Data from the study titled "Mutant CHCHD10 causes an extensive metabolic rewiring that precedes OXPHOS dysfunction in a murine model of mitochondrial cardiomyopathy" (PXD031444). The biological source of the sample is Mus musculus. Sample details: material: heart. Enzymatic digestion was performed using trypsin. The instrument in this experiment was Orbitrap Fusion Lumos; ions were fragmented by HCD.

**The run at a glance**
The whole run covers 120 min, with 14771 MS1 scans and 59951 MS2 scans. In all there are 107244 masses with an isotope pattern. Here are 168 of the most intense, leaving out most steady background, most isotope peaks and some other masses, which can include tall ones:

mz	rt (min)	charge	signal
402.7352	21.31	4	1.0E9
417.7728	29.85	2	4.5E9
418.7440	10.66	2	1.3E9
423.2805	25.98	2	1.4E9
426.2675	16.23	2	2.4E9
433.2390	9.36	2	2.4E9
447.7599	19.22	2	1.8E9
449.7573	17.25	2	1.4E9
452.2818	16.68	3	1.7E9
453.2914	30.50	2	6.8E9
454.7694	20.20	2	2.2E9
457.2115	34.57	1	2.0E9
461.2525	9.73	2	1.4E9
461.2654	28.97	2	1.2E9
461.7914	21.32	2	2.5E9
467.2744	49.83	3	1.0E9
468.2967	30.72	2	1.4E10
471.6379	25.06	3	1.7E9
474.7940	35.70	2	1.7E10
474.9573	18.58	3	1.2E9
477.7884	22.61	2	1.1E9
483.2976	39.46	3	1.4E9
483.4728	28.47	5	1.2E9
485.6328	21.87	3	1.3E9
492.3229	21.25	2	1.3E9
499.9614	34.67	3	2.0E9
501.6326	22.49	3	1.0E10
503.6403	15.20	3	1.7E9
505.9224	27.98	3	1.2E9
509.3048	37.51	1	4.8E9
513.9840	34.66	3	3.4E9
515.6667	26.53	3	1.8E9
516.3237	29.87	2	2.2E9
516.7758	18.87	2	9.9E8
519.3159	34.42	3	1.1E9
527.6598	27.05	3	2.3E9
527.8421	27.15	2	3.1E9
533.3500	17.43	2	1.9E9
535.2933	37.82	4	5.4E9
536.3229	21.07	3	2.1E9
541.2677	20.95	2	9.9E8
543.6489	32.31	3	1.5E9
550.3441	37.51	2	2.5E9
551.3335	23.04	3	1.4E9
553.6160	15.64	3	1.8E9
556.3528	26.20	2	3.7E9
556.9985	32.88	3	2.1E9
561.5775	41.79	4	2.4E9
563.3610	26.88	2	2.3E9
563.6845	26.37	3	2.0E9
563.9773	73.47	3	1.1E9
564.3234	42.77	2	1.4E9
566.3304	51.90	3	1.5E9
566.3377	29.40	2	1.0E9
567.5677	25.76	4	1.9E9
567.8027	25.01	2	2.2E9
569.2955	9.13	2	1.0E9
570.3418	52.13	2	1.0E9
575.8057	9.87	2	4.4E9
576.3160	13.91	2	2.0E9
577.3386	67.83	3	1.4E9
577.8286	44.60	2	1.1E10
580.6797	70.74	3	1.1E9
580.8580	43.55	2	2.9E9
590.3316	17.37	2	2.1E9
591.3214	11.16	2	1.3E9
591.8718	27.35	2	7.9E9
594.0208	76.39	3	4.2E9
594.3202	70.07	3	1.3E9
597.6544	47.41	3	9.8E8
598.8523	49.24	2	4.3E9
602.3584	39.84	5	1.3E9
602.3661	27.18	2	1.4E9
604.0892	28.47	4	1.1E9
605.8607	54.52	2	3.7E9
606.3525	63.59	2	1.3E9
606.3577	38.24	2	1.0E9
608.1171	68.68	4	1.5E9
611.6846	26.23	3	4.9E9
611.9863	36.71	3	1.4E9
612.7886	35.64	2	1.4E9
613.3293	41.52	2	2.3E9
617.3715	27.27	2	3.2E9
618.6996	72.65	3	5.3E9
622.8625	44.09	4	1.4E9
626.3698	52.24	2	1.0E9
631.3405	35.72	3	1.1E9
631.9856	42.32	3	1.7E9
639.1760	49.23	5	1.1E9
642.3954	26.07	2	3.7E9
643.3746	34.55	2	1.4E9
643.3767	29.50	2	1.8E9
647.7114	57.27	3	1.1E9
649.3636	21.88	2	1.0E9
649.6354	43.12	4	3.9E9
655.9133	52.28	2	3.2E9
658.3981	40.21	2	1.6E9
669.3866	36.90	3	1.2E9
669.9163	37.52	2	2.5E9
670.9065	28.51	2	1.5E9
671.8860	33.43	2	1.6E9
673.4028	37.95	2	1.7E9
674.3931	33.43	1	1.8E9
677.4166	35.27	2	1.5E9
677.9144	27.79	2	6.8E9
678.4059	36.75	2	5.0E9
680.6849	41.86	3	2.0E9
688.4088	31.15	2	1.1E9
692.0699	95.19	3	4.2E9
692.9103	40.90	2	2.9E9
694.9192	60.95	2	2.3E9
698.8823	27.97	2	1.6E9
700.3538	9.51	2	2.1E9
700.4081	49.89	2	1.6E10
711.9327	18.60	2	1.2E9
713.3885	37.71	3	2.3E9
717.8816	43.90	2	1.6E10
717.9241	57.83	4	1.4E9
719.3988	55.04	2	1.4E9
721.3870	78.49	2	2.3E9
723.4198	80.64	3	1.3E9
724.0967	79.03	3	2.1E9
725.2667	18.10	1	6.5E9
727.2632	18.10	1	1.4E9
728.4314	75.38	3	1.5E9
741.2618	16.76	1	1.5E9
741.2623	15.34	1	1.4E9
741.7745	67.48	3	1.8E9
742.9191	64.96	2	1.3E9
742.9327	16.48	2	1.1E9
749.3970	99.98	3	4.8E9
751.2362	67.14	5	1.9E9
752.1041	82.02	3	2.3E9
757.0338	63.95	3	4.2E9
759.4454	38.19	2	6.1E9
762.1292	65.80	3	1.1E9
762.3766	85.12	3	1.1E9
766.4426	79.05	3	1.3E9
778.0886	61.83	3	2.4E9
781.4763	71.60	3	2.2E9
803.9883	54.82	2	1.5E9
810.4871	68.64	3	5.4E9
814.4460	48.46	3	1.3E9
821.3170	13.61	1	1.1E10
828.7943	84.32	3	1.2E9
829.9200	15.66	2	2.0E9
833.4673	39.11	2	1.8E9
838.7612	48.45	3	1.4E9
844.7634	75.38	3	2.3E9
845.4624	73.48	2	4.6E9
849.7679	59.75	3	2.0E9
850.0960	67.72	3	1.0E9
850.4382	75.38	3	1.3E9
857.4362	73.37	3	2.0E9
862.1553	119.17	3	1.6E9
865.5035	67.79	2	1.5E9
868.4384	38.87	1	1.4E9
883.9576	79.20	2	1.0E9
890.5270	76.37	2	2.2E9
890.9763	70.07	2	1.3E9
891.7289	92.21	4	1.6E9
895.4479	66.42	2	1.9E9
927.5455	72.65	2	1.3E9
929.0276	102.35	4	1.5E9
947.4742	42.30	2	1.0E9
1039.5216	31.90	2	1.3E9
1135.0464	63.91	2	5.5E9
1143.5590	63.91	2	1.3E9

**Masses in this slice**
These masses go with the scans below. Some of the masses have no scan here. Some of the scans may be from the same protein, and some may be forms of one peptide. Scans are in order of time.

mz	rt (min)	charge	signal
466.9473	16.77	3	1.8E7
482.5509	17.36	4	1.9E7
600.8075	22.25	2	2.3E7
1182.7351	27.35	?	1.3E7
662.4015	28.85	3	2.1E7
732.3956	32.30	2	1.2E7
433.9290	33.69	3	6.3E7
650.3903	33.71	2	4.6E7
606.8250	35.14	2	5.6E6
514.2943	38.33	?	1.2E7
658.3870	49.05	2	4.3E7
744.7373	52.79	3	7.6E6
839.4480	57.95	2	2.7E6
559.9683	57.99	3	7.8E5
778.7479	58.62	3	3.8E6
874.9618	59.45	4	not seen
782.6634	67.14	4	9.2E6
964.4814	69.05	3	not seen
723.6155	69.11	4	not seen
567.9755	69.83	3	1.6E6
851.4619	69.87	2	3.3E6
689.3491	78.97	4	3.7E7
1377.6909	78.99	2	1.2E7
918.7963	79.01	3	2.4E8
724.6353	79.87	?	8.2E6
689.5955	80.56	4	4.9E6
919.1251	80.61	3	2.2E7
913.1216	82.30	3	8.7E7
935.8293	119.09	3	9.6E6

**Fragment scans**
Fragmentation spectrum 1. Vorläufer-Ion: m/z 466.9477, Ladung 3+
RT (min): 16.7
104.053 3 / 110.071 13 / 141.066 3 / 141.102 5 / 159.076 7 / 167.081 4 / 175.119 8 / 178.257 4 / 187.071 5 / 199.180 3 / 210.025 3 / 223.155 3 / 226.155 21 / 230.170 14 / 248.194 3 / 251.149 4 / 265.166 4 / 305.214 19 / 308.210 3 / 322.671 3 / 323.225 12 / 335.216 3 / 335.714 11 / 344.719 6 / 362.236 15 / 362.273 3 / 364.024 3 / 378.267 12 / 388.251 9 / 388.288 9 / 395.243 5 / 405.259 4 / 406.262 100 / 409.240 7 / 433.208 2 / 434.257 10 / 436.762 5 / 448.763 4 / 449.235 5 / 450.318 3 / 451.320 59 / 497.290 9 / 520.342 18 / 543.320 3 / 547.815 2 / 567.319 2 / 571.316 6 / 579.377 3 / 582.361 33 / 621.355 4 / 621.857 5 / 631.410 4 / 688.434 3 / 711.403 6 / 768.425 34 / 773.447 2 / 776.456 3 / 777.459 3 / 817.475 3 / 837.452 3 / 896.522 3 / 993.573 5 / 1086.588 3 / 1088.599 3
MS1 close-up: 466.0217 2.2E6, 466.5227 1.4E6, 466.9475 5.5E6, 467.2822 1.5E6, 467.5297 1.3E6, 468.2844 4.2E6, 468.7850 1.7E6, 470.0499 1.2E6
Ranked matches:
- TPK[+304.2071]GEMK[+304.2071] (good)
Source protein: Myosin light chain 3 (Myl3, P09542)
Assigned peaks:
m/z 104.053: imm. M
m/z 305.214: whole tag
m/z 335.714: b4-H2O^2+
m/z 344.719: b4^2+
m/z 409.240: b5^2+
m/z 451.320: y1
m/z 582.361: y2
m/z 631.410: b3
m/z 688.434: b4
m/z 711.403: y3
m/z 768.425: y4
m/z 817.475: b5

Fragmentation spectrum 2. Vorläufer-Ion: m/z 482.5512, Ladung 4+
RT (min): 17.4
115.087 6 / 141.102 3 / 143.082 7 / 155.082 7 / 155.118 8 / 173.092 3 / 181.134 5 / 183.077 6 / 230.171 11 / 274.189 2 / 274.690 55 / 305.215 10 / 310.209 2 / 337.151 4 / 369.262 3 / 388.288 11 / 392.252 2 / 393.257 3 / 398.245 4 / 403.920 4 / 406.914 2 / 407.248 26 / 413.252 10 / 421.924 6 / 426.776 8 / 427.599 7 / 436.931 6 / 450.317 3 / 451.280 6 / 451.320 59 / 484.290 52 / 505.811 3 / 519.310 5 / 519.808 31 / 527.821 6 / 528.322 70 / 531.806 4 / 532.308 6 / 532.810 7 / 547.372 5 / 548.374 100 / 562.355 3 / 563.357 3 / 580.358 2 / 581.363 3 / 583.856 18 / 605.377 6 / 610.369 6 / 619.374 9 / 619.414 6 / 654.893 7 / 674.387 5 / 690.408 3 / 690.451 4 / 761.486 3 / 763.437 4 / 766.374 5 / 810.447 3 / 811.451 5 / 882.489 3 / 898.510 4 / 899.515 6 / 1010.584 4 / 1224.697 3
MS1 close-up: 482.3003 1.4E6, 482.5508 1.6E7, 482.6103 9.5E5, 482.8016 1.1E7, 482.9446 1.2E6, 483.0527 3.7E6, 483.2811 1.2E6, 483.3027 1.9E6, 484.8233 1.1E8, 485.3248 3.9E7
Ranked matches:
- [+304.2071]-KDDAK[+304.2071]AAAPK[+304.2071] (tentative)
- K[+304.2071]DDAK[+304.2071]AAAPK[+304.2071] (speculative)
Source protein: Myosin light chain 3 (Myl3, P09542), if the peptide is right
Assigned peaks under the best match:
m/z 115.087: int AA-CO
m/z 143.082: int AA
m/z 274.690: y2^2+
m/z 305.215: whole tag
m/z 310.209: y3^2+
m/z 413.252: b6^3+
m/z 436.931: b7^3+
m/z 451.320: y1
m/z 548.374: y2
m/z 583.856: b5^2+
m/z 610.369: b6-H2O^2+
m/z 619.374: b6^2+
m/z 619.414: y3
m/z 654.893: b7^2+
m/z 690.408: b8^2+
m/z 690.451: y4
m/z 761.486: y5

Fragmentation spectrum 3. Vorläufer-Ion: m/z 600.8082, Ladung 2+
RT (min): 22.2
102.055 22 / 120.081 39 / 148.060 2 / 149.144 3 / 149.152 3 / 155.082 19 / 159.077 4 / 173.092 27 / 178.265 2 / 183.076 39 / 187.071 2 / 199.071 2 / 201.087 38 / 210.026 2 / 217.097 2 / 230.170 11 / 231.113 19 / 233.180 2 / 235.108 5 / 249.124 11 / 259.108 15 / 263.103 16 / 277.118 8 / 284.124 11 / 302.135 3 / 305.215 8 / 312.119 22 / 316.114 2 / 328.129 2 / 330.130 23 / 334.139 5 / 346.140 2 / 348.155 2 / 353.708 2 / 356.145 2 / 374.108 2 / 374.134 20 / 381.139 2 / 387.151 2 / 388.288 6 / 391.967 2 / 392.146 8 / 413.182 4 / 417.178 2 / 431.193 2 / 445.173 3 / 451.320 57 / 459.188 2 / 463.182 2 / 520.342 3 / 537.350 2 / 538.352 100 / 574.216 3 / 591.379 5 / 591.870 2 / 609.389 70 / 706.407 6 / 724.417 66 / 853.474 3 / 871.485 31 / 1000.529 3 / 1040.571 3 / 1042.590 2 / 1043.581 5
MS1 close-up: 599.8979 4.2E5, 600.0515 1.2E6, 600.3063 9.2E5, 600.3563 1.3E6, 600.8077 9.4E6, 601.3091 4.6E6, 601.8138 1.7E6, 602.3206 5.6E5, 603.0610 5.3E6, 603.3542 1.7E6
Ranked matches:
- EAEFDASK[+304.2071] (firm)
Source protein: Myosin light chain 3 (Myl3, P09542)
Assigned peaks:
m/z 102.055: a1
m/z 120.081: imm. F
m/z 159.077: int AS
m/z 173.092: a2
m/z 183.076: b2-H2O
m/z 187.071: int DA
m/z 201.087: b2
m/z 235.108: int FD-CO
m/z 249.124: int EF-CO
m/z 259.108: int EF-H2O
m/z 263.103: int FD
m/z 277.118: int EF
m/z 302.135: a3
m/z 305.215: whole tag
m/z 312.119: b3-H2O
m/z 330.130: b3
m/z 334.139: int FDA
m/z 348.155: int AEF
m/z 353.708: y4-H2O^2+
m/z 374.134: int EFD-H2O
m/z 392.146: int EFD
m/z 451.320: y1
m/z 459.188: b4-H2O
m/z 463.182: int AEFD
m/z 520.342: y2-H2O
m/z 538.352: y2
m/z 574.216: b5-H2O
m/z 591.379: y3-H2O
m/z 609.389: y3
m/z 706.407: y4-H2O
m/z 724.417: y4
m/z 853.474: y5-H2O
m/z 871.485: y5
m/z 1000.529: y6

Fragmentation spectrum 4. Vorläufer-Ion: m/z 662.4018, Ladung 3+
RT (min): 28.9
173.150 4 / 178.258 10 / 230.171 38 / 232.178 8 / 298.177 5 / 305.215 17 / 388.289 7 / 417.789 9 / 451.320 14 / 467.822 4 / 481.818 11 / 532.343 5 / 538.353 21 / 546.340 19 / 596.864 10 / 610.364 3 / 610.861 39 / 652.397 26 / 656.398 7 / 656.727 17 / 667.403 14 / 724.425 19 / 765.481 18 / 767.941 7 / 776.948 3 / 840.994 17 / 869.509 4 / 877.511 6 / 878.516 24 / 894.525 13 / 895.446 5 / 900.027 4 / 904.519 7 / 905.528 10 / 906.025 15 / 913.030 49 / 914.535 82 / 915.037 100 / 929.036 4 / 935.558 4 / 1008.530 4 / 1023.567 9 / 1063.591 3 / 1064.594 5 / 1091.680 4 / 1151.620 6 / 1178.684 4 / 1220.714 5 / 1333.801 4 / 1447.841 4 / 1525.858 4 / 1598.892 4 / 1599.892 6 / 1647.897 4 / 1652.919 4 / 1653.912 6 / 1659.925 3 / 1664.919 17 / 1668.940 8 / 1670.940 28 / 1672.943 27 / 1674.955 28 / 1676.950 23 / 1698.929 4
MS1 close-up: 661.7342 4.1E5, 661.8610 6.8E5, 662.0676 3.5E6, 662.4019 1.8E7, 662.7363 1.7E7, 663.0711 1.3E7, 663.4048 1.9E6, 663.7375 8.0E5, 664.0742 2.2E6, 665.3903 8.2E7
Ranked matches:
- [+304.2071]-PK[+304.2071]QEELNSK[+304.2071] (firm)
Source protein: Myosin light chain 3 (Myl3, P09542)
Assigned peaks:
m/z 305.215: whole tag
m/z 417.789: b2^2+
m/z 451.320: y1
m/z 481.818: b3^2+
m/z 538.353: y2
m/z 546.340: b4^2+
m/z 610.861: b5^2+
m/z 652.397: y3
m/z 656.398: precursor-H2O^3+
m/z 656.727: precursor-NH3^3+
m/z 667.403: b6^2+
m/z 724.425: b7^2+
m/z 765.481: y4
m/z 767.941: b8^2+
m/z 894.525: y5
m/z 1023.567: y6
m/z 1091.680: b4
m/z 1151.620: y7
m/z 1220.714: b5
m/z 1333.801: b6
m/z 1447.841: b7

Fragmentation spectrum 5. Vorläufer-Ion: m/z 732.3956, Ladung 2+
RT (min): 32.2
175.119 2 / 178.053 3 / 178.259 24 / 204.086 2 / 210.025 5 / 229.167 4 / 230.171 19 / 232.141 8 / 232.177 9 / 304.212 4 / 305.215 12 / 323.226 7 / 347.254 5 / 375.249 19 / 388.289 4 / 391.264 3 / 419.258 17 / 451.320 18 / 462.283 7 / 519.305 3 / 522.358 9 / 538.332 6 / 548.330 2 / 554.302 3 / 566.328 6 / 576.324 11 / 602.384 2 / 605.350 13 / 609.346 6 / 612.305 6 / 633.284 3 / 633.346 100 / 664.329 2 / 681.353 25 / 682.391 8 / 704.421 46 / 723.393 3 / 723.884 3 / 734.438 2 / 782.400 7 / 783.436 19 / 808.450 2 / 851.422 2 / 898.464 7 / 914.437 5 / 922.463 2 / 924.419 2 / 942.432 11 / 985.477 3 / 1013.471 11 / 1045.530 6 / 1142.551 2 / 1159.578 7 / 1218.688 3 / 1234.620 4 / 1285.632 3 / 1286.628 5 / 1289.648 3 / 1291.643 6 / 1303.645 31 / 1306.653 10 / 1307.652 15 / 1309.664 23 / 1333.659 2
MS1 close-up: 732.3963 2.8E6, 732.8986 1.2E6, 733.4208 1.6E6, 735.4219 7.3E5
Ranked matches:
- [+304.2071]-NFDTC[+57.0215]AK[+304.2071] (firm)
Source protein: Solute carrier family 12 member 7 (Slc12a7, Q9WVL3)
Assigned peaks:
m/z 305.215: whole tag
m/z 391.264: a1
m/z 419.258: b1
m/z 451.320: y1
m/z 522.358: y2
m/z 538.332: a2
m/z 566.328: b2
m/z 664.329: b3-NH3
m/z 681.353: b3
m/z 682.391: y3
m/z 723.393: precursor-H2O^2+
m/z 723.884: precursor-NH3^2+
m/z 782.400: b4
m/z 783.436: y4
m/z 898.464: y5
m/z 914.437: a5
m/z 924.419: b5-H2O
m/z 942.432: b5
m/z 985.477: a6
m/z 1013.471: b6
m/z 1045.530: y6

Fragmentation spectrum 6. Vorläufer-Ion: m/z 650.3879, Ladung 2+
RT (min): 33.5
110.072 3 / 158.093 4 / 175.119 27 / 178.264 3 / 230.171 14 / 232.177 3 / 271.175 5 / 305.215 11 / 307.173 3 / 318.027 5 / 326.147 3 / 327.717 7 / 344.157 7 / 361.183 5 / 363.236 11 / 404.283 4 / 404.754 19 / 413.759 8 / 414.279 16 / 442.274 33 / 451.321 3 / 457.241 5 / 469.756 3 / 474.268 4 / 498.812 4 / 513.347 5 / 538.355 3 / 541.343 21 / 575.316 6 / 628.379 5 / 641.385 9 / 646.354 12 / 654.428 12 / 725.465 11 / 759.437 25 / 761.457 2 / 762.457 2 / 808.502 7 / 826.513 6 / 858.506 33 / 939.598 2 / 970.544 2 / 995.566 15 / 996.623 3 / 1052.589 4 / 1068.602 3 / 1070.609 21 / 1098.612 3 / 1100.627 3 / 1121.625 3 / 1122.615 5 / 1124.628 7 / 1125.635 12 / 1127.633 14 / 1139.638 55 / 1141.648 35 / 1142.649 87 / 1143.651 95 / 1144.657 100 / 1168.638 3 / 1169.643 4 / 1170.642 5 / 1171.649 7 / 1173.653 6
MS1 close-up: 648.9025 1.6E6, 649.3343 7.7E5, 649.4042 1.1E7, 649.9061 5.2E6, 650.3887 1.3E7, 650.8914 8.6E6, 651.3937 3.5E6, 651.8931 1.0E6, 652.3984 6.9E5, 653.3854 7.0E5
Ranked matches:
- [+304.2071]-HVLATLGER (firm)
Source protein: Myosin light chain 3 (Myl3, P09542)
Assigned peaks:
m/z 110.072: imm. H
m/z 158.093: y1-NH3
m/z 175.119: y1
m/z 305.215: whole tag
m/z 344.157: y3-NH3
m/z 361.183: y3
m/z 363.236: b4^2+
m/z 404.754: b5-H2O^2+
m/z 413.759: b5^2+
m/z 414.279: a1
m/z 442.274: b1
m/z 457.241: y4-NH3
m/z 474.268: y4
m/z 498.812: b7^2+
m/z 513.347: a2
m/z 541.343: b2
m/z 575.316: y5
m/z 641.385: precursor-H2O^2+
m/z 646.354: y6
m/z 654.428: b3
m/z 725.465: b4
m/z 759.437: y7
m/z 808.502: b5-H2O
m/z 826.513: b5
m/z 858.506: y8
m/z 939.598: b6
m/z 996.623: b7

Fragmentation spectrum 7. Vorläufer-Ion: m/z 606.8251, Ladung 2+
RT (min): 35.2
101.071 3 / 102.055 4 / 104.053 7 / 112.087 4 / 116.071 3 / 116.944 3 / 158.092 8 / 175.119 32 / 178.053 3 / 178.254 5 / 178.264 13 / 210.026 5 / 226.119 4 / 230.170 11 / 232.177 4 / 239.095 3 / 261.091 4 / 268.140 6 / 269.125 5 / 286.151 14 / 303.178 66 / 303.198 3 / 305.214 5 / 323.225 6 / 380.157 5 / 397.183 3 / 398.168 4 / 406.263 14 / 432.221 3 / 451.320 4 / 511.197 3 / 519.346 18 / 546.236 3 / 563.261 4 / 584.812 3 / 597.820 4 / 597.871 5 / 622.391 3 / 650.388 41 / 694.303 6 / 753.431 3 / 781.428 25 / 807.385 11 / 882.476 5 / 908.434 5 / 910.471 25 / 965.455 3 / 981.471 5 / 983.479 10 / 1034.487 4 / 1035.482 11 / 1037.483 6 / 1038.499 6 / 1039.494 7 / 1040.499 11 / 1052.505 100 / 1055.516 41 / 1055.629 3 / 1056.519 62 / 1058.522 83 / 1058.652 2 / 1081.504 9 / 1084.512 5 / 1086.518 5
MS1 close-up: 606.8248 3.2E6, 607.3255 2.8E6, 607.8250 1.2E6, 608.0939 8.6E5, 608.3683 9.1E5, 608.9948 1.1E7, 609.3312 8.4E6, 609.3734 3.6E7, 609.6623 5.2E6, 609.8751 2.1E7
Ranked matches:
- [+304.2071]-TLMMEQR (firm)
Source protein: Solute carrier family 12 member 7 (Slc12a7, Q9WVL3) (or a close relative)
Assigned peaks:
m/z 101.071: imm. Q
m/z 102.055: imm. E
m/z 104.053: imm. M
m/z 112.087: imm. R-NH3
m/z 158.092: y1-NH3
m/z 175.119: y1
m/z 286.151: y2-NH3
m/z 303.178: y2
m/z 305.214: whole tag
m/z 406.263: b1
m/z 432.221: y3
m/z 519.346: b2
m/z 546.236: y4-NH3
m/z 563.261: y4
m/z 597.820: precursor-H2O^2+
m/z 622.391: a3
m/z 650.388: b3
m/z 694.303: y5
m/z 753.431: a4
m/z 781.428: b4
m/z 807.385: y6
m/z 882.476: a5
m/z 910.471: b5

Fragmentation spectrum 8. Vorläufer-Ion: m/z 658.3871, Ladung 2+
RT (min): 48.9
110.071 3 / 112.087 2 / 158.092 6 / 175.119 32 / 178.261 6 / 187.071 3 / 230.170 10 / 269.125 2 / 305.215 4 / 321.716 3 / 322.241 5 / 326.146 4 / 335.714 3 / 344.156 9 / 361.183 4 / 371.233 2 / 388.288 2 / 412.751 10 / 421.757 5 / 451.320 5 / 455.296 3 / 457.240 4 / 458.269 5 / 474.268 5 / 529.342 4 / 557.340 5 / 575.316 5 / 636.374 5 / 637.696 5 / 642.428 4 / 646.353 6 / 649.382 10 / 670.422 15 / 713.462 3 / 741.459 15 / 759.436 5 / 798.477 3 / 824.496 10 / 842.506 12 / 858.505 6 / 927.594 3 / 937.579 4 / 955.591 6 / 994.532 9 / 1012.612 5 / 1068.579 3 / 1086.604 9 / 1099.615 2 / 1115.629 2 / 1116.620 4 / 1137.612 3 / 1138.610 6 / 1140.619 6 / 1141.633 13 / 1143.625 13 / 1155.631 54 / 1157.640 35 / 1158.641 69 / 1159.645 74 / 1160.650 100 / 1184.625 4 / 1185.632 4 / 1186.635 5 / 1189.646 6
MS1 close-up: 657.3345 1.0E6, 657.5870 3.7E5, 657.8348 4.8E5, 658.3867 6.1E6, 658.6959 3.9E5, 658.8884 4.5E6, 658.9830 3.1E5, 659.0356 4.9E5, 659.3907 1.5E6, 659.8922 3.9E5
Against scan 6, the neutral mass is about 16.00 Da heavier. Shared peaks include that scan's y1, y3, y4, y5, y6, y7 and y8. Moved by the same mass, divided by the ion's charge: that scan's b1 to 458.269, b2 to 557.340, b3 to 670.422, b4 to 741.459, b4^2+ to 371.233.
Ranked matches:
- [+304.2071]-H[+15.9949]VLATLGER (good)
Source protein: Myosin light chain 3 (Myl3, P09542)
Assigned peaks:
m/z 110.071: imm. H
m/z 112.087: imm. R-NH3
m/z 158.092: y1-NH3
m/z 175.119: y1
m/z 305.215: whole tag
m/z 344.156: y3-NH3
m/z 361.183: y3
m/z 371.233: b4^2+
m/z 412.751: b5-H2O^2+
m/z 421.757: b5^2+
m/z 457.240: y4-NH3
m/z 458.269: b1
m/z 474.268: y4
m/z 529.342: a2
m/z 557.340: b2
m/z 575.316: y5
m/z 642.428: a3
m/z 646.353: y6
m/z 649.382: precursor-H2O^2+
m/z 670.422: b3
m/z 713.462: a4
m/z 741.459: b4
m/z 759.436: y7
m/z 824.496: b5-H2O
m/z 842.506: b5
m/z 858.505: y8
m/z 927.594: a6
m/z 937.579: b6-H2O
m/z 955.591: b6
m/z 1012.612: b7

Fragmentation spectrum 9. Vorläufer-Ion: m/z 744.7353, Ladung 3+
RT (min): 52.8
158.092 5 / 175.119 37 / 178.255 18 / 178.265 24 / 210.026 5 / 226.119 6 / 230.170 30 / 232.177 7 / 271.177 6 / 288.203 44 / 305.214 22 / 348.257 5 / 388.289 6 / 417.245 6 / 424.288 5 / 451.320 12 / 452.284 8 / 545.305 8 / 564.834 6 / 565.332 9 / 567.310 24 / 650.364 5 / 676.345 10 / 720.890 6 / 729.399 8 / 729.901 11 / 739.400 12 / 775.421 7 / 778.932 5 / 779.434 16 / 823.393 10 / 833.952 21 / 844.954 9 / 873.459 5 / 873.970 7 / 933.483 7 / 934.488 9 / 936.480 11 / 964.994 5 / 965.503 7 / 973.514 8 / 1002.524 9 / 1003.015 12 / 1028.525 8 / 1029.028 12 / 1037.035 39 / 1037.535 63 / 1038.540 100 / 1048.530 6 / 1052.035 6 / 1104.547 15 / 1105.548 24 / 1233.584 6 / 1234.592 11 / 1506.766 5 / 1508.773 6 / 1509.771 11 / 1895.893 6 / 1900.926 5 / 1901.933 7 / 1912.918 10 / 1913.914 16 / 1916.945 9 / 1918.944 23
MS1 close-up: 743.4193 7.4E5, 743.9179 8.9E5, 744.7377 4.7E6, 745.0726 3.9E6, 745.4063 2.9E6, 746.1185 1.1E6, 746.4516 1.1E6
Ranked matches:
- [+304.2071]-FDK[+304.2071]EGNGTVMGAELR (fair)
- [+304.2071]-FDK[+304.2071]EGNGTVMGAEIR (speculative)
Source protein: Myosin light chain 3 (Myl3, P09542) (or a close relative)
Assigned peaks under the best match:
m/z 158.092: y1-NH3
m/z 175.119: y1
m/z 271.177: y2-NH3
m/z 288.203: y2
m/z 305.214: whole tag
m/z 417.245: y3
m/z 424.288: a1
m/z 452.284: b1
m/z 545.305: y5
m/z 564.834: b4^2+
m/z 567.310: b2
m/z 650.364: b6^2+
m/z 676.345: y6
m/z 720.890: b8-NH3^2+
m/z 729.399: b8^2+
m/z 729.901: b8^2+ isotope
m/z 775.421: y7
m/z 778.932: b9^2+
m/z 933.483: y9
m/z 1104.547: y11
m/z 1233.584: y12

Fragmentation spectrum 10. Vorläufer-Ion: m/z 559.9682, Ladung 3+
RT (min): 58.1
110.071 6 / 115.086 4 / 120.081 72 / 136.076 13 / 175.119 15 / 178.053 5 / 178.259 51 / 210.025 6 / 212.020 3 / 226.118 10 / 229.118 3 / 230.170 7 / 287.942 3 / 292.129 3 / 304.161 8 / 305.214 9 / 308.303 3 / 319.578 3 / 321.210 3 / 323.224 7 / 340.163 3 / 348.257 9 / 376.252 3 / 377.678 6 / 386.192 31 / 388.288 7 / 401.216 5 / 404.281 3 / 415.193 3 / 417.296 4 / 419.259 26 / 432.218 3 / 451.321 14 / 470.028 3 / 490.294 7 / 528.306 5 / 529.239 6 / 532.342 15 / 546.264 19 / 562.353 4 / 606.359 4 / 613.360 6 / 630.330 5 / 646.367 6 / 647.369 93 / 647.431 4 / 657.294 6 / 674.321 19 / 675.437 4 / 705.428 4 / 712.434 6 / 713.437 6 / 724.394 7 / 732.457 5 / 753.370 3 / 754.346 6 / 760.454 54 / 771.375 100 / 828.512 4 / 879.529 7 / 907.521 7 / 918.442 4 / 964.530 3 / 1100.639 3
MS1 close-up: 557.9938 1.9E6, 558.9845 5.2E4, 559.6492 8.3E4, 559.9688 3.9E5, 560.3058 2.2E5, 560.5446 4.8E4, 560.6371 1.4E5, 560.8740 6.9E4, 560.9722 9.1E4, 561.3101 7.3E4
Ranked matches:
- [+304.2071]-NIDLFPQNQER (firm)
Source protein: Solute carrier family 12 member 7 (Slc12a7, Q9WVL3)
Assigned peaks:
m/z 120.081: imm. F
m/z 175.119: y1
m/z 226.118: int PQ
m/z 229.118: int ID
m/z 304.161: y2
m/z 305.214: whole tag
m/z 340.163: int PQN
m/z 377.678: y6-NH3^2+
m/z 386.192: y6^2+
m/z 415.193: y3-NH3
m/z 419.259: b1
m/z 432.218: y3
m/z 529.239: y4-NH3
m/z 532.342: b2
m/z 546.264: y4
m/z 647.369: b3
m/z 657.294: y5-NH3
m/z 674.321: y5
m/z 732.457: a4
m/z 753.370: y6-H2O
m/z 754.346: y6-NH3
m/z 760.454: b4
m/z 771.375: y6
m/z 879.529: a5
m/z 907.521: b5
m/z 918.442: y7

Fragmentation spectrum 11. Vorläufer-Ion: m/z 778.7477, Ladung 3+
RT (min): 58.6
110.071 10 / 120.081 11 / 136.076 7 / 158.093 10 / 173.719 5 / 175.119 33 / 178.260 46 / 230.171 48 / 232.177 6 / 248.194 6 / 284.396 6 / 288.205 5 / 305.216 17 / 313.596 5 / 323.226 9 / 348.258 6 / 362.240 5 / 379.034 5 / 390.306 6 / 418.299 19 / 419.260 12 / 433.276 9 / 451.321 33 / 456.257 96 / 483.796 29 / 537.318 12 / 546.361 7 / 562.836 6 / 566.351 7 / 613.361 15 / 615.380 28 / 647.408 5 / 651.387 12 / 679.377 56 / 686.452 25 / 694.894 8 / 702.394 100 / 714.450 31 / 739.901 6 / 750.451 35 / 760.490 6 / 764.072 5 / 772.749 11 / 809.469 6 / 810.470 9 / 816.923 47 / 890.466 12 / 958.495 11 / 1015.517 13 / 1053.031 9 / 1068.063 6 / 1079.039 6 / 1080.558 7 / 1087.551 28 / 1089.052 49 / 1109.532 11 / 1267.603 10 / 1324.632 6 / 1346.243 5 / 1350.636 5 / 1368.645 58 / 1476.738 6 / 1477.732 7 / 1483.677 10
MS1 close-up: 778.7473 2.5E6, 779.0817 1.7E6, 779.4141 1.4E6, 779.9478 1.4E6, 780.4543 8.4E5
Ranked matches:
- [+304.2071]-NK[+304.2071]DTGTYEDFVE[-18.0106]GLR (good)
Source protein: Myosin light chain 3 (Myl3, P09542)
Assigned peaks:
m/z 120.081: imm. F
m/z 136.076: imm. Y
m/z 158.093: y1-NH3
m/z 175.119: y1
m/z 288.205: y2
m/z 305.216: whole tag
m/z 419.260: b1
m/z 456.257: y4
m/z 483.796: b3^2+
m/z 537.318: y5-H2O
m/z 562.836: b5^2+
m/z 613.361: b6^2+
m/z 694.894: b7^2+
m/z 702.394: y6
m/z 772.749: precursor-H2O^3+
m/z 816.923: b9^2+
m/z 890.466: b10^2+
m/z 958.495: y14^2+
m/z 1015.517: b13-NH3^2+
m/z 1080.558: b14^2+
m/z 1109.532: y9
m/z 1267.603: y11
m/z 1350.636: y12-H2O
m/z 1368.645: y12
m/z 1483.677: y13

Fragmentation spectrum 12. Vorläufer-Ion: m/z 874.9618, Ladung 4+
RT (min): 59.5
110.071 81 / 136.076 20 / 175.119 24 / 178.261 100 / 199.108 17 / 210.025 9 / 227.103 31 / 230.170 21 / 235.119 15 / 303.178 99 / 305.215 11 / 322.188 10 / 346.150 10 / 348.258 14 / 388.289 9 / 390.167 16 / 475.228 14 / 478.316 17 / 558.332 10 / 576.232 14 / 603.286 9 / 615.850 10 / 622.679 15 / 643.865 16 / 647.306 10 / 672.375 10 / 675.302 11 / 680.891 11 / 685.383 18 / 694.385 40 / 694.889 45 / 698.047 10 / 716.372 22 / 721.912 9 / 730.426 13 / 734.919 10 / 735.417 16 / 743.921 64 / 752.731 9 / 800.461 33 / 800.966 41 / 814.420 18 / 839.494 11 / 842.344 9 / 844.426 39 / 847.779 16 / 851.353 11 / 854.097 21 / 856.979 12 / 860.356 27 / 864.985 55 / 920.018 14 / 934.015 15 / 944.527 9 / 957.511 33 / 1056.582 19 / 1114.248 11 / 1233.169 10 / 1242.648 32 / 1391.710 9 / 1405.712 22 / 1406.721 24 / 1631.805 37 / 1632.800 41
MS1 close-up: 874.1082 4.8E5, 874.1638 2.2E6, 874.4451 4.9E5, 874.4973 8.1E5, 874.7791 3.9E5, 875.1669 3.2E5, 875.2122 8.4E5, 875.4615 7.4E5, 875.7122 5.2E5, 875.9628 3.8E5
Ranked matches:
- [+304.2071]-K[+304.2071]FAC[+57.0215]NGTVIEHPEYGEVIQLQGDQR (firm)
Source protein: Eukaryotic translation initiation factor 1b (Eif1b, Q9CXU9) (or a close relative)
Assigned peaks:
m/z 110.071: imm. H
m/z 136.076: imm. Y
m/z 175.119: y1
m/z 199.108: int PE-CO
m/z 227.103: int PE
m/z 235.119: int HP
m/z 303.178: y2
m/z 305.215: whole tag
m/z 390.167: int PEY
m/z 475.228: y4
m/z 478.316: b3^2+
m/z 558.332: b4^2+
m/z 576.232: int PEYGE
m/z 603.286: y5
m/z 622.679: b11^3+
m/z 643.865: b6^2+
m/z 675.302: int PEYGEV
m/z 685.383: b7-H2O^2+
m/z 694.385: b7^2+
m/z 694.889: b7^2+ isotope
m/z 698.047: b13^3+
m/z 716.372: y6
m/z 734.919: b8-H2O^2+
m/z 735.417: b8-H2O^2+ isotope
m/z 743.921: b8^2+
m/z 800.461: b9^2+
m/z 800.966: b9^2+ isotope
m/z 814.420: b16^3+
m/z 844.426: y7
m/z 864.985: b10^2+
m/z 957.511: y8
m/z 1056.582: y9
m/z 1242.648: y11
m/z 1405.712: y12
m/z 1406.721: y12 isotope
m/z 1631.805: y14
m/z 1632.800: y14 isotope

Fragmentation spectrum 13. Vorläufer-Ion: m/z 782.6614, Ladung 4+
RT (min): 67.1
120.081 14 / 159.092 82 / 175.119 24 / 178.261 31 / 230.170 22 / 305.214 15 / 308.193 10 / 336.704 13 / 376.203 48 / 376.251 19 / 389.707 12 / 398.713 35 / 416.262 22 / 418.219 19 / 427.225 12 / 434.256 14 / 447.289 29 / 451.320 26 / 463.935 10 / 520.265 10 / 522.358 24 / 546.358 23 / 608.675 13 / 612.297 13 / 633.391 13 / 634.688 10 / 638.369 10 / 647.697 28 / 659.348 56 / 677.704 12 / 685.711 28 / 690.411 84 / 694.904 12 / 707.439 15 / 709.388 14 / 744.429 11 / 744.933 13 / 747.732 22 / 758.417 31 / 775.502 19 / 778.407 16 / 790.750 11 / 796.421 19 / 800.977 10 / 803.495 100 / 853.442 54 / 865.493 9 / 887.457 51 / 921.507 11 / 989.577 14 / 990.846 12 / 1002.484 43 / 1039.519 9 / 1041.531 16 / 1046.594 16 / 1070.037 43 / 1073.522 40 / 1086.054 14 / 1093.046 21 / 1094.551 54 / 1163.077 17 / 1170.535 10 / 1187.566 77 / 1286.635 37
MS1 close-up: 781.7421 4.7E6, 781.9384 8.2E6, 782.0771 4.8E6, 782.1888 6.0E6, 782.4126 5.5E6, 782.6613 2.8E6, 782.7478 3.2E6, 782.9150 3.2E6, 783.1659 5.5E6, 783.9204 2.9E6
Ranked matches: no confident match

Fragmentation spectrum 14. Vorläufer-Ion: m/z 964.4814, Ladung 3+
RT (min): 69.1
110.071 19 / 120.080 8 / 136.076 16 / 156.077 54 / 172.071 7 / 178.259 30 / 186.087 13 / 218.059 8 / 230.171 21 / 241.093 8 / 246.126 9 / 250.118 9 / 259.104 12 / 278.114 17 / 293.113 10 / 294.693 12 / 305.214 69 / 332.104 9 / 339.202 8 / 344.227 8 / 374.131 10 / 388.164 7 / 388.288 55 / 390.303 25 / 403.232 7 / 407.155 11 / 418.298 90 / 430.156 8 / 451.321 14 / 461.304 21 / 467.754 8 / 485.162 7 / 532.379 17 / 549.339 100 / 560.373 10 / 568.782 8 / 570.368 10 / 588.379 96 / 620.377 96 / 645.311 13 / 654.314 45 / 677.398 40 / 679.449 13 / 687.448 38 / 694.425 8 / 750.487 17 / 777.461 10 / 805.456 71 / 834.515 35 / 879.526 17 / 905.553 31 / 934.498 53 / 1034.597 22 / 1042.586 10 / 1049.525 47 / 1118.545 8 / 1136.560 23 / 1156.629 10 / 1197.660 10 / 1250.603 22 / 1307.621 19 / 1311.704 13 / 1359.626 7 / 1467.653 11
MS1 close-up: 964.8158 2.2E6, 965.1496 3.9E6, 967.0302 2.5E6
Ranked matches:
- [+304.2071]-LMAGQEDSNGC[+57.0215]INYEAFVK[+304.2071]H (firm)
Source protein: Myosin light chain 3 (Myl3, P09542)
Assigned peaks:
m/z 110.071: imm. H
m/z 120.080: imm. F
m/z 136.076: imm. Y
m/z 156.077: y1
m/z 172.071: int NG
m/z 186.087: int GQ
m/z 218.059: int GC[+57.0215]
m/z 241.093: int SNG-H2O
m/z 250.118: int NY-CO
m/z 259.104: int SNG
m/z 278.114: int NY
m/z 293.113: int YE
m/z 294.693: y2^2+
m/z 305.214: whole tag
m/z 332.104: int NGC[+57.0215]
m/z 344.227: y3^2+
m/z 374.131: int DSNG
m/z 388.164: int C[+57.0215]IN
m/z 390.303: a1
m/z 407.155: int NYE
m/z 418.298: b1
m/z 430.156: int GQED
m/z 532.379: int VK[+304.2071]
m/z 549.339: b2
m/z 570.368: y2-H2O
m/z 588.379: y2
m/z 620.377: b3
m/z 677.398: b4
m/z 679.449: int FVK[+304.2071]
m/z 687.448: y3
m/z 750.487: int AFVK[+304.2071]
m/z 777.461: a5
m/z 805.456: b5
m/z 834.515: y4
m/z 905.553: y5
m/z 934.498: b6
m/z 1034.597: y6
m/z 1049.525: b7
m/z 1118.545: b8-H2O
m/z 1136.560: b8
m/z 1197.660: y7
m/z 1250.603: b9
m/z 1307.621: b10
m/z 1311.704: y8
m/z 1467.653: b11

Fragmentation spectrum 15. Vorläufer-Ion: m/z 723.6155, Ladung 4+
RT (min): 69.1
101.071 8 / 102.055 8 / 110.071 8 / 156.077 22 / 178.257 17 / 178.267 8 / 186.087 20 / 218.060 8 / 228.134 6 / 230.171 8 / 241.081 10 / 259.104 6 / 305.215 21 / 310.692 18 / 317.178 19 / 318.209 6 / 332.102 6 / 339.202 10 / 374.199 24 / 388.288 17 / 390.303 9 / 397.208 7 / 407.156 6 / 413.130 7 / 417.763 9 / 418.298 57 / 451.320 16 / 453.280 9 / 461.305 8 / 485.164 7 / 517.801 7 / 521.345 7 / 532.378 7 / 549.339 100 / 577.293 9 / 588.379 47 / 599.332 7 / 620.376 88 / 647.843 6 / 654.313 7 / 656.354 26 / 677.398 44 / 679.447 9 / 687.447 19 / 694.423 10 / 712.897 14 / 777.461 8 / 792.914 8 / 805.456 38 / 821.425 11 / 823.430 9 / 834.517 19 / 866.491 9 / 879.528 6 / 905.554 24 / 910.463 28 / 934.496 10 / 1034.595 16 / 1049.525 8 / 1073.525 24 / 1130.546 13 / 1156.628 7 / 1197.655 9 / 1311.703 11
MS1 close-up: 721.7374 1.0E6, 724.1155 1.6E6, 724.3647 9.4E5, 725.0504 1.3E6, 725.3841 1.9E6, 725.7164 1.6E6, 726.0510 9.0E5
Same neutral mass as scan 14, at another charge and at about the same time. The peaks in common include scan 14's y1, y2, y3, y4, y5, y6, y7 and y8.
Ranked matches:
- [+304.2071]-LMAGQEDSNGC[+57.0215]INYEAFVK[+304.2071]H (firm)
Source protein: Myosin light chain 3 (Myl3, P09542)
Assigned peaks:
m/z 101.071: imm. Q
m/z 102.055: imm. E
m/z 110.071: imm. H
m/z 156.077: y1
m/z 186.087: int GQ
m/z 218.060: int GC[+57.0215]
m/z 228.134: int IN
m/z 259.104: int SNG
m/z 305.215: whole tag
m/z 332.102: int NGC[+57.0215]
m/z 390.303: a1
m/z 407.156: int NYE
m/z 417.763: y4^2+
m/z 418.298: b1
m/z 453.280: y5^2+
m/z 517.801: y6^2+
m/z 521.345: a2
m/z 532.378: int VK[+304.2071]
m/z 549.339: b2
m/z 588.379: y2
m/z 599.332: y7^2+
m/z 620.376: b3
m/z 647.843: y8-NH3^2+
m/z 656.354: y8^2+
m/z 677.398: b4
m/z 679.447: int FVK[+304.2071]
m/z 687.447: y3
m/z 712.897: y9^2+
m/z 777.461: a5
m/z 792.914: y10^2+
m/z 805.456: b5
m/z 821.425: y11^2+
m/z 834.517: y4
m/z 905.554: y5
m/z 934.496: b6
m/z 1034.595: y6
m/z 1049.525: b7
m/z 1197.655: y7
m/z 1311.703: y8

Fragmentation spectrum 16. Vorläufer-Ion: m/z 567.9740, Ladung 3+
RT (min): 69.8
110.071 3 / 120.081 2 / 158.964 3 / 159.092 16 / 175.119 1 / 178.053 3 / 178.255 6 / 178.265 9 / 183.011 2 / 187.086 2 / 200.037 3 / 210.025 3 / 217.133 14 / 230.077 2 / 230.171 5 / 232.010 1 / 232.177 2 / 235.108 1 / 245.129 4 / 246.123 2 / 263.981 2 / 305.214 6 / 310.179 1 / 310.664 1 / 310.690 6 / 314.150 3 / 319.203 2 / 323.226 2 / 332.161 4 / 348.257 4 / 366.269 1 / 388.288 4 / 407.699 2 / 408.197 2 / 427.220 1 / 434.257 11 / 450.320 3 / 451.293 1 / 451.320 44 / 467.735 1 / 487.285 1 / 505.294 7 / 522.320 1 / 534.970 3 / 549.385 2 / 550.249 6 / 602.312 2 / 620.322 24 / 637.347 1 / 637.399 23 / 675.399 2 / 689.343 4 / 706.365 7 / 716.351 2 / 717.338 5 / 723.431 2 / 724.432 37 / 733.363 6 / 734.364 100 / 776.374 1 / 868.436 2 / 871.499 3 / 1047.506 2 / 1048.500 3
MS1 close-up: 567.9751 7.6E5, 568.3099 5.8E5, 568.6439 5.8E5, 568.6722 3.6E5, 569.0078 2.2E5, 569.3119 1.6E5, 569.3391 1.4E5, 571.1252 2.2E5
Ranked matches:
- [+304.2071]-EADNPFSWK[+304.2071] (firm)
Source protein: Solute carrier family 12 member 7 (Slc12a7, Q9WVL3)
Assigned peaks:
m/z 120.081: imm. F
m/z 159.092: imm. W
m/z 217.133: int PF-CO
m/z 230.077: int DN
m/z 235.108: int FS
m/z 245.129: int PF
m/z 305.214: whole tag
m/z 310.690: y2-NH3^2+
m/z 314.150: int PFS-H2O
m/z 319.203: y2^2+
m/z 332.161: int PFS
m/z 434.257: b1
m/z 451.320: y1
m/z 487.285: b2-H2O
m/z 505.294: b2
m/z 602.312: b3-H2O
m/z 620.322: b3
m/z 637.399: y2
m/z 706.365: a4
m/z 716.351: b4-H2O
m/z 717.338: b4-NH3
m/z 724.432: y3
m/z 734.364: b4
m/z 871.499: y4
m/z 1047.506: b7-H2O
m/z 1048.500: b7-NH3

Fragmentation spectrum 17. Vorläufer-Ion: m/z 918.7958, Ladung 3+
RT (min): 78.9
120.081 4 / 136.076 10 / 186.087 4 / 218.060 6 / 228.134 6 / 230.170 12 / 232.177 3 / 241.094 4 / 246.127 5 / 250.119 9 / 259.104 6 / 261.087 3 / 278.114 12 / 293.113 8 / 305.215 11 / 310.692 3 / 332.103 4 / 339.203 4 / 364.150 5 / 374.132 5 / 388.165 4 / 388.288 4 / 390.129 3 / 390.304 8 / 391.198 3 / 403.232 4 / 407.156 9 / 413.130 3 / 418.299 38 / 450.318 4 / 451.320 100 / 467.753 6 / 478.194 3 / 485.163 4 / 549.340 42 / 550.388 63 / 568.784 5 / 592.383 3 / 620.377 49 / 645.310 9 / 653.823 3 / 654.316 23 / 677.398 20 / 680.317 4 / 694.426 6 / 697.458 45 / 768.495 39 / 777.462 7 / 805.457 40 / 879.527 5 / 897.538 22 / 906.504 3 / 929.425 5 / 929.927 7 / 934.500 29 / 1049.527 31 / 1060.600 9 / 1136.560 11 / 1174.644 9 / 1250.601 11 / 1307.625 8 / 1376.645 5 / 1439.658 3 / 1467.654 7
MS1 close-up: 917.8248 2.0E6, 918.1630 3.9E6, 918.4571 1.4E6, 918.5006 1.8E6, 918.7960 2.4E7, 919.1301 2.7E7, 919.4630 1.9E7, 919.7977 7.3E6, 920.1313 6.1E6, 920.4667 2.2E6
Relative to scan 14, the neutral mass is about 137.06 Da lighter. The peaks in common include scan 14's b4, b5, b6, b7, b8, b9, b10 and b11. Moved by the same mass: scan 14's y2 to 451.320 (y1 here), y3 to 550.388 (y2 here), y4 to 697.458 (y3 here), y5 to 768.495 (y4 here), y6 to 897.538 (y5 here).
Ranked matches:
- [+304.2071]-LMAGQEDSNGC[+57.0215]INYEAFVK[+304.2071] (firm)
Source protein: Myosin light chain 3 (Myl3, P09542)
Assigned peaks:
m/z 120.081: imm. F
m/z 136.076: imm. Y
m/z 186.087: int GQ
m/z 218.060: int GC[+57.0215]
m/z 228.134: int IN
m/z 241.094: int SNG-H2O
m/z 250.119: int NY-CO
m/z 259.104: int SNG
m/z 278.114: int NY
m/z 293.113: int YE
m/z 305.215: whole tag
m/z 332.103: int NGC[+57.0215]
m/z 364.150: int YEA
m/z 374.132: int DSNG
m/z 388.165: int C[+57.0215]IN
m/z 390.304: a1
m/z 391.198: int INY
m/z 407.156: int NYE
m/z 418.299: b1
m/z 451.320: y1
m/z 478.194: int NYEA
m/z 549.340: b2
m/z 550.388: y2
m/z 592.383: a3
m/z 620.377: b3
m/z 677.398: b4
m/z 697.458: y3
m/z 768.495: y4
m/z 777.462: a5
m/z 805.457: b5
m/z 879.527: y5-H2O
m/z 897.538: y5
m/z 906.504: a6
m/z 934.500: b6
m/z 1049.527: b7
m/z 1060.600: y6
m/z 1136.560: b8
m/z 1174.644: y7
m/z 1250.601: b9
m/z 1307.625: b10
m/z 1439.658: a11
m/z 1467.654: b11

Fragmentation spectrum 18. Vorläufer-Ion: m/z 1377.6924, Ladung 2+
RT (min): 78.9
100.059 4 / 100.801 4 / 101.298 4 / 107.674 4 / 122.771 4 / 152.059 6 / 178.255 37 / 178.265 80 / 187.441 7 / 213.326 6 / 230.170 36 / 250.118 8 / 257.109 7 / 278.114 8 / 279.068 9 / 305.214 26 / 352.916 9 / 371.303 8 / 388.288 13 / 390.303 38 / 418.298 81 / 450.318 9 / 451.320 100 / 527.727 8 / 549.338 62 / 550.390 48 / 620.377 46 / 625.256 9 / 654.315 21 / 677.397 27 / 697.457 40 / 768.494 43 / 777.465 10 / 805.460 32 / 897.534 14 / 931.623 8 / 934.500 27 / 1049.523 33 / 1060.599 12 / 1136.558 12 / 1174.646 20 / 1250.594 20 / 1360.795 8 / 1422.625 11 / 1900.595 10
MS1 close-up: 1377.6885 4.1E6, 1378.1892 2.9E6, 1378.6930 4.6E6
The same neutral mass as scan 17, at another charge and at about the same time. Recurring here: scan 17's b9, y1, y2, y3, y4, y5, y6 and y7.
Ranked matches:
- [+304.2071]-LMAGQEDSNGC[+57.0215]INYEAFVK[+304.2071] (firm)
Source protein: Myosin light chain 3 (Myl3, P09542)
Assigned peaks:
m/z 250.118: int NY-CO
m/z 278.114: int NY
m/z 305.214: whole tag
m/z 390.303: a1
m/z 418.298: b1
m/z 451.320: y1
m/z 549.338: b2
m/z 550.390: y2
m/z 620.377: b3
m/z 677.397: b4
m/z 697.457: y3
m/z 768.494: y4
m/z 777.465: a5
m/z 805.460: b5
m/z 897.534: y5
m/z 934.500: b6
m/z 1049.523: b7
m/z 1060.599: y6
m/z 1136.558: b8
m/z 1174.646: y7
m/z 1250.594: b9

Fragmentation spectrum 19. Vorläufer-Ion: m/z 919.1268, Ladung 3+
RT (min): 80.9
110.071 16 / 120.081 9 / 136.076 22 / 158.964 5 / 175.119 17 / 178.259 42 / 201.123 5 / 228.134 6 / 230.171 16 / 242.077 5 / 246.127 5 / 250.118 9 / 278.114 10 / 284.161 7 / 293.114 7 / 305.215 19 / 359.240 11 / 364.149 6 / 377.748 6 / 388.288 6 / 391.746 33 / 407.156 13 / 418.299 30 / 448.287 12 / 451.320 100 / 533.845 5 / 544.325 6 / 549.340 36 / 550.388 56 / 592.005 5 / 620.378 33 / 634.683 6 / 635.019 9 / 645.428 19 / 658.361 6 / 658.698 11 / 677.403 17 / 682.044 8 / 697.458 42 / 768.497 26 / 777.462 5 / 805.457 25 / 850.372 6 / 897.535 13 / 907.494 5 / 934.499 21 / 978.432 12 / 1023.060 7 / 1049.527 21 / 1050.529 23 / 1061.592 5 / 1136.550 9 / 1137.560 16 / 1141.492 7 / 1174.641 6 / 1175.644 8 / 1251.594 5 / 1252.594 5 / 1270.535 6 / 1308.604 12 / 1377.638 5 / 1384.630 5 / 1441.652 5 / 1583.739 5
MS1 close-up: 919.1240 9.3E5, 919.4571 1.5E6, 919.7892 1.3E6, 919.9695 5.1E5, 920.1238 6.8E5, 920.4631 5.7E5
Against scan 18, this peptide measures about 0.99 Da heavier. Shared peaks include scan 18's b7, b8, y1, y2, y3, y4, y5 and y7. Shifted by that mass: that scan's b9 to 1251.594.
Ranked matches:
- [+304.2071]-LMAGQEDSN[+0.9840]GC[+57.0215]INYEAFVK[+304.2071] (good)
Source protein: Myosin light chain 3 (Myl3, P09542)
Assigned peaks:
m/z 120.081: imm. F
m/z 136.076: imm. Y
m/z 228.134: int IN
m/z 250.118: int NY-CO
m/z 278.114: int NY
m/z 293.114: int YE
m/z 305.215: whole tag
m/z 364.149: int YEA
m/z 407.156: int NYE
m/z 418.299: b1
m/z 451.320: y1
m/z 549.340: b2
m/z 550.388: y2
m/z 620.378: b3
m/z 677.403: b4
m/z 697.458: y3
m/z 768.497: y4
m/z 777.462: a5
m/z 805.457: b5
m/z 897.535: y5
m/z 934.499: b6
m/z 1049.527: b7
m/z 1050.529: b7 isotope
m/z 1136.550: b8
m/z 1174.641: y7
m/z 1175.644: y7 isotope
m/z 1251.594: b9
m/z 1252.594: b9 isotope
m/z 1308.604: b10

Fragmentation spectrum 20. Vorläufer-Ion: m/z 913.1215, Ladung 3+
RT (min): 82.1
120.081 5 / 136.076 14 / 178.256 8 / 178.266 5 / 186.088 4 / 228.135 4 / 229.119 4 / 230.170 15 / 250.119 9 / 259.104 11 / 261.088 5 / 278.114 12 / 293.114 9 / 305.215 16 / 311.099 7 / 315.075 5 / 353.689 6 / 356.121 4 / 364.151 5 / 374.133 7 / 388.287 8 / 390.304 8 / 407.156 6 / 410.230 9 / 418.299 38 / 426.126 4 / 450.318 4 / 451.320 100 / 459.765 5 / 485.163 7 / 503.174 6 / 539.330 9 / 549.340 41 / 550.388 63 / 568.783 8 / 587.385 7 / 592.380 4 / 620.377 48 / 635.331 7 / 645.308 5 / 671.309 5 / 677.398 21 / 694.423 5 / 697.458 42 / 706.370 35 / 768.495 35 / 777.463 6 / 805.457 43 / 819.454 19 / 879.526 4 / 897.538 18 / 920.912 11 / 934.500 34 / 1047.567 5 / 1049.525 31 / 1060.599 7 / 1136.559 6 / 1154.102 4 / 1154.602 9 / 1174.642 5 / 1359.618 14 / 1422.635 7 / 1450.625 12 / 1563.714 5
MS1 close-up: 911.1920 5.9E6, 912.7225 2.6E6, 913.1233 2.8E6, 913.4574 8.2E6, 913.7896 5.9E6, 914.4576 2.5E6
Compared with scan 17, the neutral mass is about 17.02 Da lighter. Recurring here: scan 17's b8, y1, y2, y3, y4, y5, y6 and y7. Shifted by that mass: that scan's b11 to 1450.625.
Ranked matches:
- [+304.2071]-LMAGQEDSN[-17.0265]GC[+57.0215]INYEAFVK[+304.2071] (fair)
Source protein: Myosin light chain 3 (Myl3, P09542), if the peptide is right
Assigned peaks:
m/z 120.081: imm. F
m/z 136.076: imm. Y
m/z 186.088: int GQ
m/z 228.135: int IN
m/z 250.119: int NY-CO
m/z 278.114: int NY
m/z 293.114: int YE
m/z 305.215: whole tag
m/z 315.075: int N[-17.0265]GC[+57.0215]
m/z 364.151: int YEA
m/z 390.304: a1
m/z 407.156: int NYE
m/z 418.299: b1
m/z 451.320: y1
m/z 549.340: b2
m/z 550.388: y2
m/z 592.380: a3
m/z 620.377: b3
m/z 677.398: b4
m/z 697.458: y3
m/z 768.495: y4
m/z 777.463: a5
m/z 805.457: b5
m/z 879.526: y5-H2O
m/z 897.538: y5
m/z 934.500: b6
m/z 1049.525: b7
m/z 1060.599: y6
m/z 1136.559: b8
m/z 1174.642: y7
m/z 1422.635: a11
m/z 1450.625: b11
m/z 1563.714: b12

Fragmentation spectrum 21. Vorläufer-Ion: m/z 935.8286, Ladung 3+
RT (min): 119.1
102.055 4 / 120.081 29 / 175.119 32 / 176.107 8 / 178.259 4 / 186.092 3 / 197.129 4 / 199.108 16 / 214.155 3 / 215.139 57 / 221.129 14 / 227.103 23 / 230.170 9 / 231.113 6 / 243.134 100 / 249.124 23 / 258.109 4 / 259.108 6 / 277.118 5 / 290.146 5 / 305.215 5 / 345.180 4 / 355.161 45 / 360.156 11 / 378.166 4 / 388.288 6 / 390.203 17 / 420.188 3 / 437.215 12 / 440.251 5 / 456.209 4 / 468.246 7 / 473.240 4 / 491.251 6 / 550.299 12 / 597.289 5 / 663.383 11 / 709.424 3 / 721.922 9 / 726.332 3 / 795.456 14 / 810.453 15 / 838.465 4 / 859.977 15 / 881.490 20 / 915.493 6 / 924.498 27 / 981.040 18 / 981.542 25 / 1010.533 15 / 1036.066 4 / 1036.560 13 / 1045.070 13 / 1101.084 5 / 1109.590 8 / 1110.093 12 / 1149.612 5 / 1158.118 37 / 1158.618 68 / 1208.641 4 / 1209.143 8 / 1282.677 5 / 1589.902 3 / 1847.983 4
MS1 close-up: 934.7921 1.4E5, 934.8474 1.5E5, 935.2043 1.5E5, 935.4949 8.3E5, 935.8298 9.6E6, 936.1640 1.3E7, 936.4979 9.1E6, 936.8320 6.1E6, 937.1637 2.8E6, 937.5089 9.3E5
Ranked matches:
- IEFTPEQIEEFK[+304.2071]EAFLLFDR (firm)
Source protein: Myosin light chain 3 (Myl3, P09542)
Assigned peaks:
m/z 102.055: imm. E
m/z 120.081: imm. F
m/z 175.119: y1
m/z 199.108: int TP
m/z 215.139: a2
m/z 221.129: int FT-CO
m/z 227.103: int PE
m/z 231.113: int FT-H2O
m/z 243.134: b2
m/z 249.124: int FT
m/z 258.109: int EQ
m/z 259.108: int EF-H2O
m/z 277.118: int EF
m/z 290.146: y2
m/z 305.215: whole tag
m/z 355.161: int PEQ
m/z 360.156: int EFT-H2O
m/z 378.166: int EFT
m/z 390.203: b3
m/z 420.188: y3-NH3
m/z 437.215: y3
m/z 456.209: int TPEQ
m/z 468.246: int PEQI
m/z 473.240: b4-H2O
m/z 491.251: b4
m/z 550.299: y4
m/z 597.289: int PEQIE
m/z 663.383: y5
m/z 709.424: int EFK[+304.2071]
m/z 721.922: y9^2+
m/z 726.332: int PEQIEE
m/z 795.456: y10^2+
m/z 810.453: y6
m/z 838.465: int EEFK[+304.2071]
m/z 859.977: y11^2+
m/z 881.490: y7
m/z 915.493: y12-H2O^2+
m/z 924.498: y12^2+
m/z 981.040: y13^2+
m/z 981.542: y13^2+ isotope
m/z 1010.533: y8
m/z 1036.066: y14-H2O^2+
m/z 1036.560: y14-NH3^2+
m/z 1045.070: y14^2+
m/z 1101.084: y15-NH3^2+
m/z 1109.590: y15^2+
m/z 1110.093: y15^2+ isotope
m/z 1149.612: y16-NH3^2+
m/z 1158.118: y16^2+
m/z 1158.618: y16^2+ isotope
m/z 1208.641: y17^2+
m/z 1209.143: y17^2+ isotope
m/z 1589.902: y10
m/z 1847.983: y12

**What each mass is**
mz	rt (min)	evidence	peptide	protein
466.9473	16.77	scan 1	TPK[+304.2071]GEMK[+304.2071]	Myl3
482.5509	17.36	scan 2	[+304.2071]-KDDAK[+304.2071]AAAPK[+304.2071] (only a guess)	Myl3, if the peptide is right
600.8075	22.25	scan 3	EAEFDASK[+304.2071]	Myl3
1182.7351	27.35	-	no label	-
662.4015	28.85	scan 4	[+304.2071]-PK[+304.2071]QEELNSK[+304.2071]	Myl3
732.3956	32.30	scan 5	[+304.2071]-NFDTC[+57.0215]AK[+304.2071]	Slc12a7
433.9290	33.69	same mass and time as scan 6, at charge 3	[+304.2071]-HVLATLGER	Myl3
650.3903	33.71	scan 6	[+304.2071]-HVLATLGER	Myl3
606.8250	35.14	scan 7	[+304.2071]-TLMMEQR	Slc12a7 (or a close relative)
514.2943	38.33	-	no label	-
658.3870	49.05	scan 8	[+304.2071]-H[+15.9949]VLATLGER	Myl3
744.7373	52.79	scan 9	[+304.2071]-FDK[+304.2071]EGNGTVMGAELR (I or L uncertain)	Myl3 (or a close relative)
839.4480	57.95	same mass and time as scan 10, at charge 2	[+304.2071]-NIDLFPQNQER	Slc12a7
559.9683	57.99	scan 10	[+304.2071]-NIDLFPQNQER	Slc12a7
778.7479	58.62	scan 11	[+304.2071]-NK[+304.2071]DTGTYEDFVE[-18.0106]GLR	Myl3
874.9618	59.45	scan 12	[+304.2071]-K[+304.2071]FAC[+57.0215]NGTVIEHPEYGEVIQLQGDQR	Eif1b (or a close relative)
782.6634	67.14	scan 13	no label	-
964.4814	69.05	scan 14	[+304.2071]-LMAGQEDSNGC[+57.0215]INYEAFVK[+304.2071]H	Myl3
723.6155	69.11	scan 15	[+304.2071]-LMAGQEDSNGC[+57.0215]INYEAFVK[+304.2071]H	Myl3
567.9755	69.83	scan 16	[+304.2071]-EADNPFSWK[+304.2071]	Slc12a7
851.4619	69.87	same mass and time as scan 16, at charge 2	[+304.2071]-EADNPFSWK[+304.2071]	Slc12a7
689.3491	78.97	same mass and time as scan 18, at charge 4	[+304.2071]-LMAGQEDSNGC[+57.0215]INYEAFVK[+304.2071]	Myl3
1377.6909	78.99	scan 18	[+304.2071]-LMAGQEDSNGC[+57.0215]INYEAFVK[+304.2071]	Myl3
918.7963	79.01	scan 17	[+304.2071]-LMAGQEDSNGC[+57.0215]INYEAFVK[+304.2071]	Myl3
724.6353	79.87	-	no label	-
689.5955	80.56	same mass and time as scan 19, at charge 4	[+304.2071]-LMAGQEDSN[+0.9840]GC[+57.0215]INYEAFVK[+304.2071]	Myl3
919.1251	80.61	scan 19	[+304.2071]-LMAGQEDSN[+0.9840]GC[+57.0215]INYEAFVK[+304.2071]	Myl3
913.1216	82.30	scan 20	[+304.2071]-LMAGQEDSN[-17.0265]GC[+57.0215]INYEAFVK[+304.2071] (uncertain)	Myl3, if the peptide is right
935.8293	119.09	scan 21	IEFTPEQIEEFK[+304.2071]EAFLLFDR	Myl3

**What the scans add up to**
- Scans 1, 3, 4, 6, 8, 9, 11, 14, 15, 17, 18, 19 and 21: 9 peptides of Myosin light chain 3 (Myl3, P09542). These scans cover residues 43-50, 53-79, 108-116, 133-147, 149-172 and 181-200 of its 204 residues. 1 of the peptides could also come from a close relative. Scans 2 and 20 may belong here too.
- Scans 5, 7, 10 and 16: 4 peptides of Solute carrier family 12 member 7 (Slc12a7, Q9WVL3). These scans cover residues 319-325, 801-809, 830-840 and 926-932 of its 1083 residues. 1 of the peptides could also come from a close relative.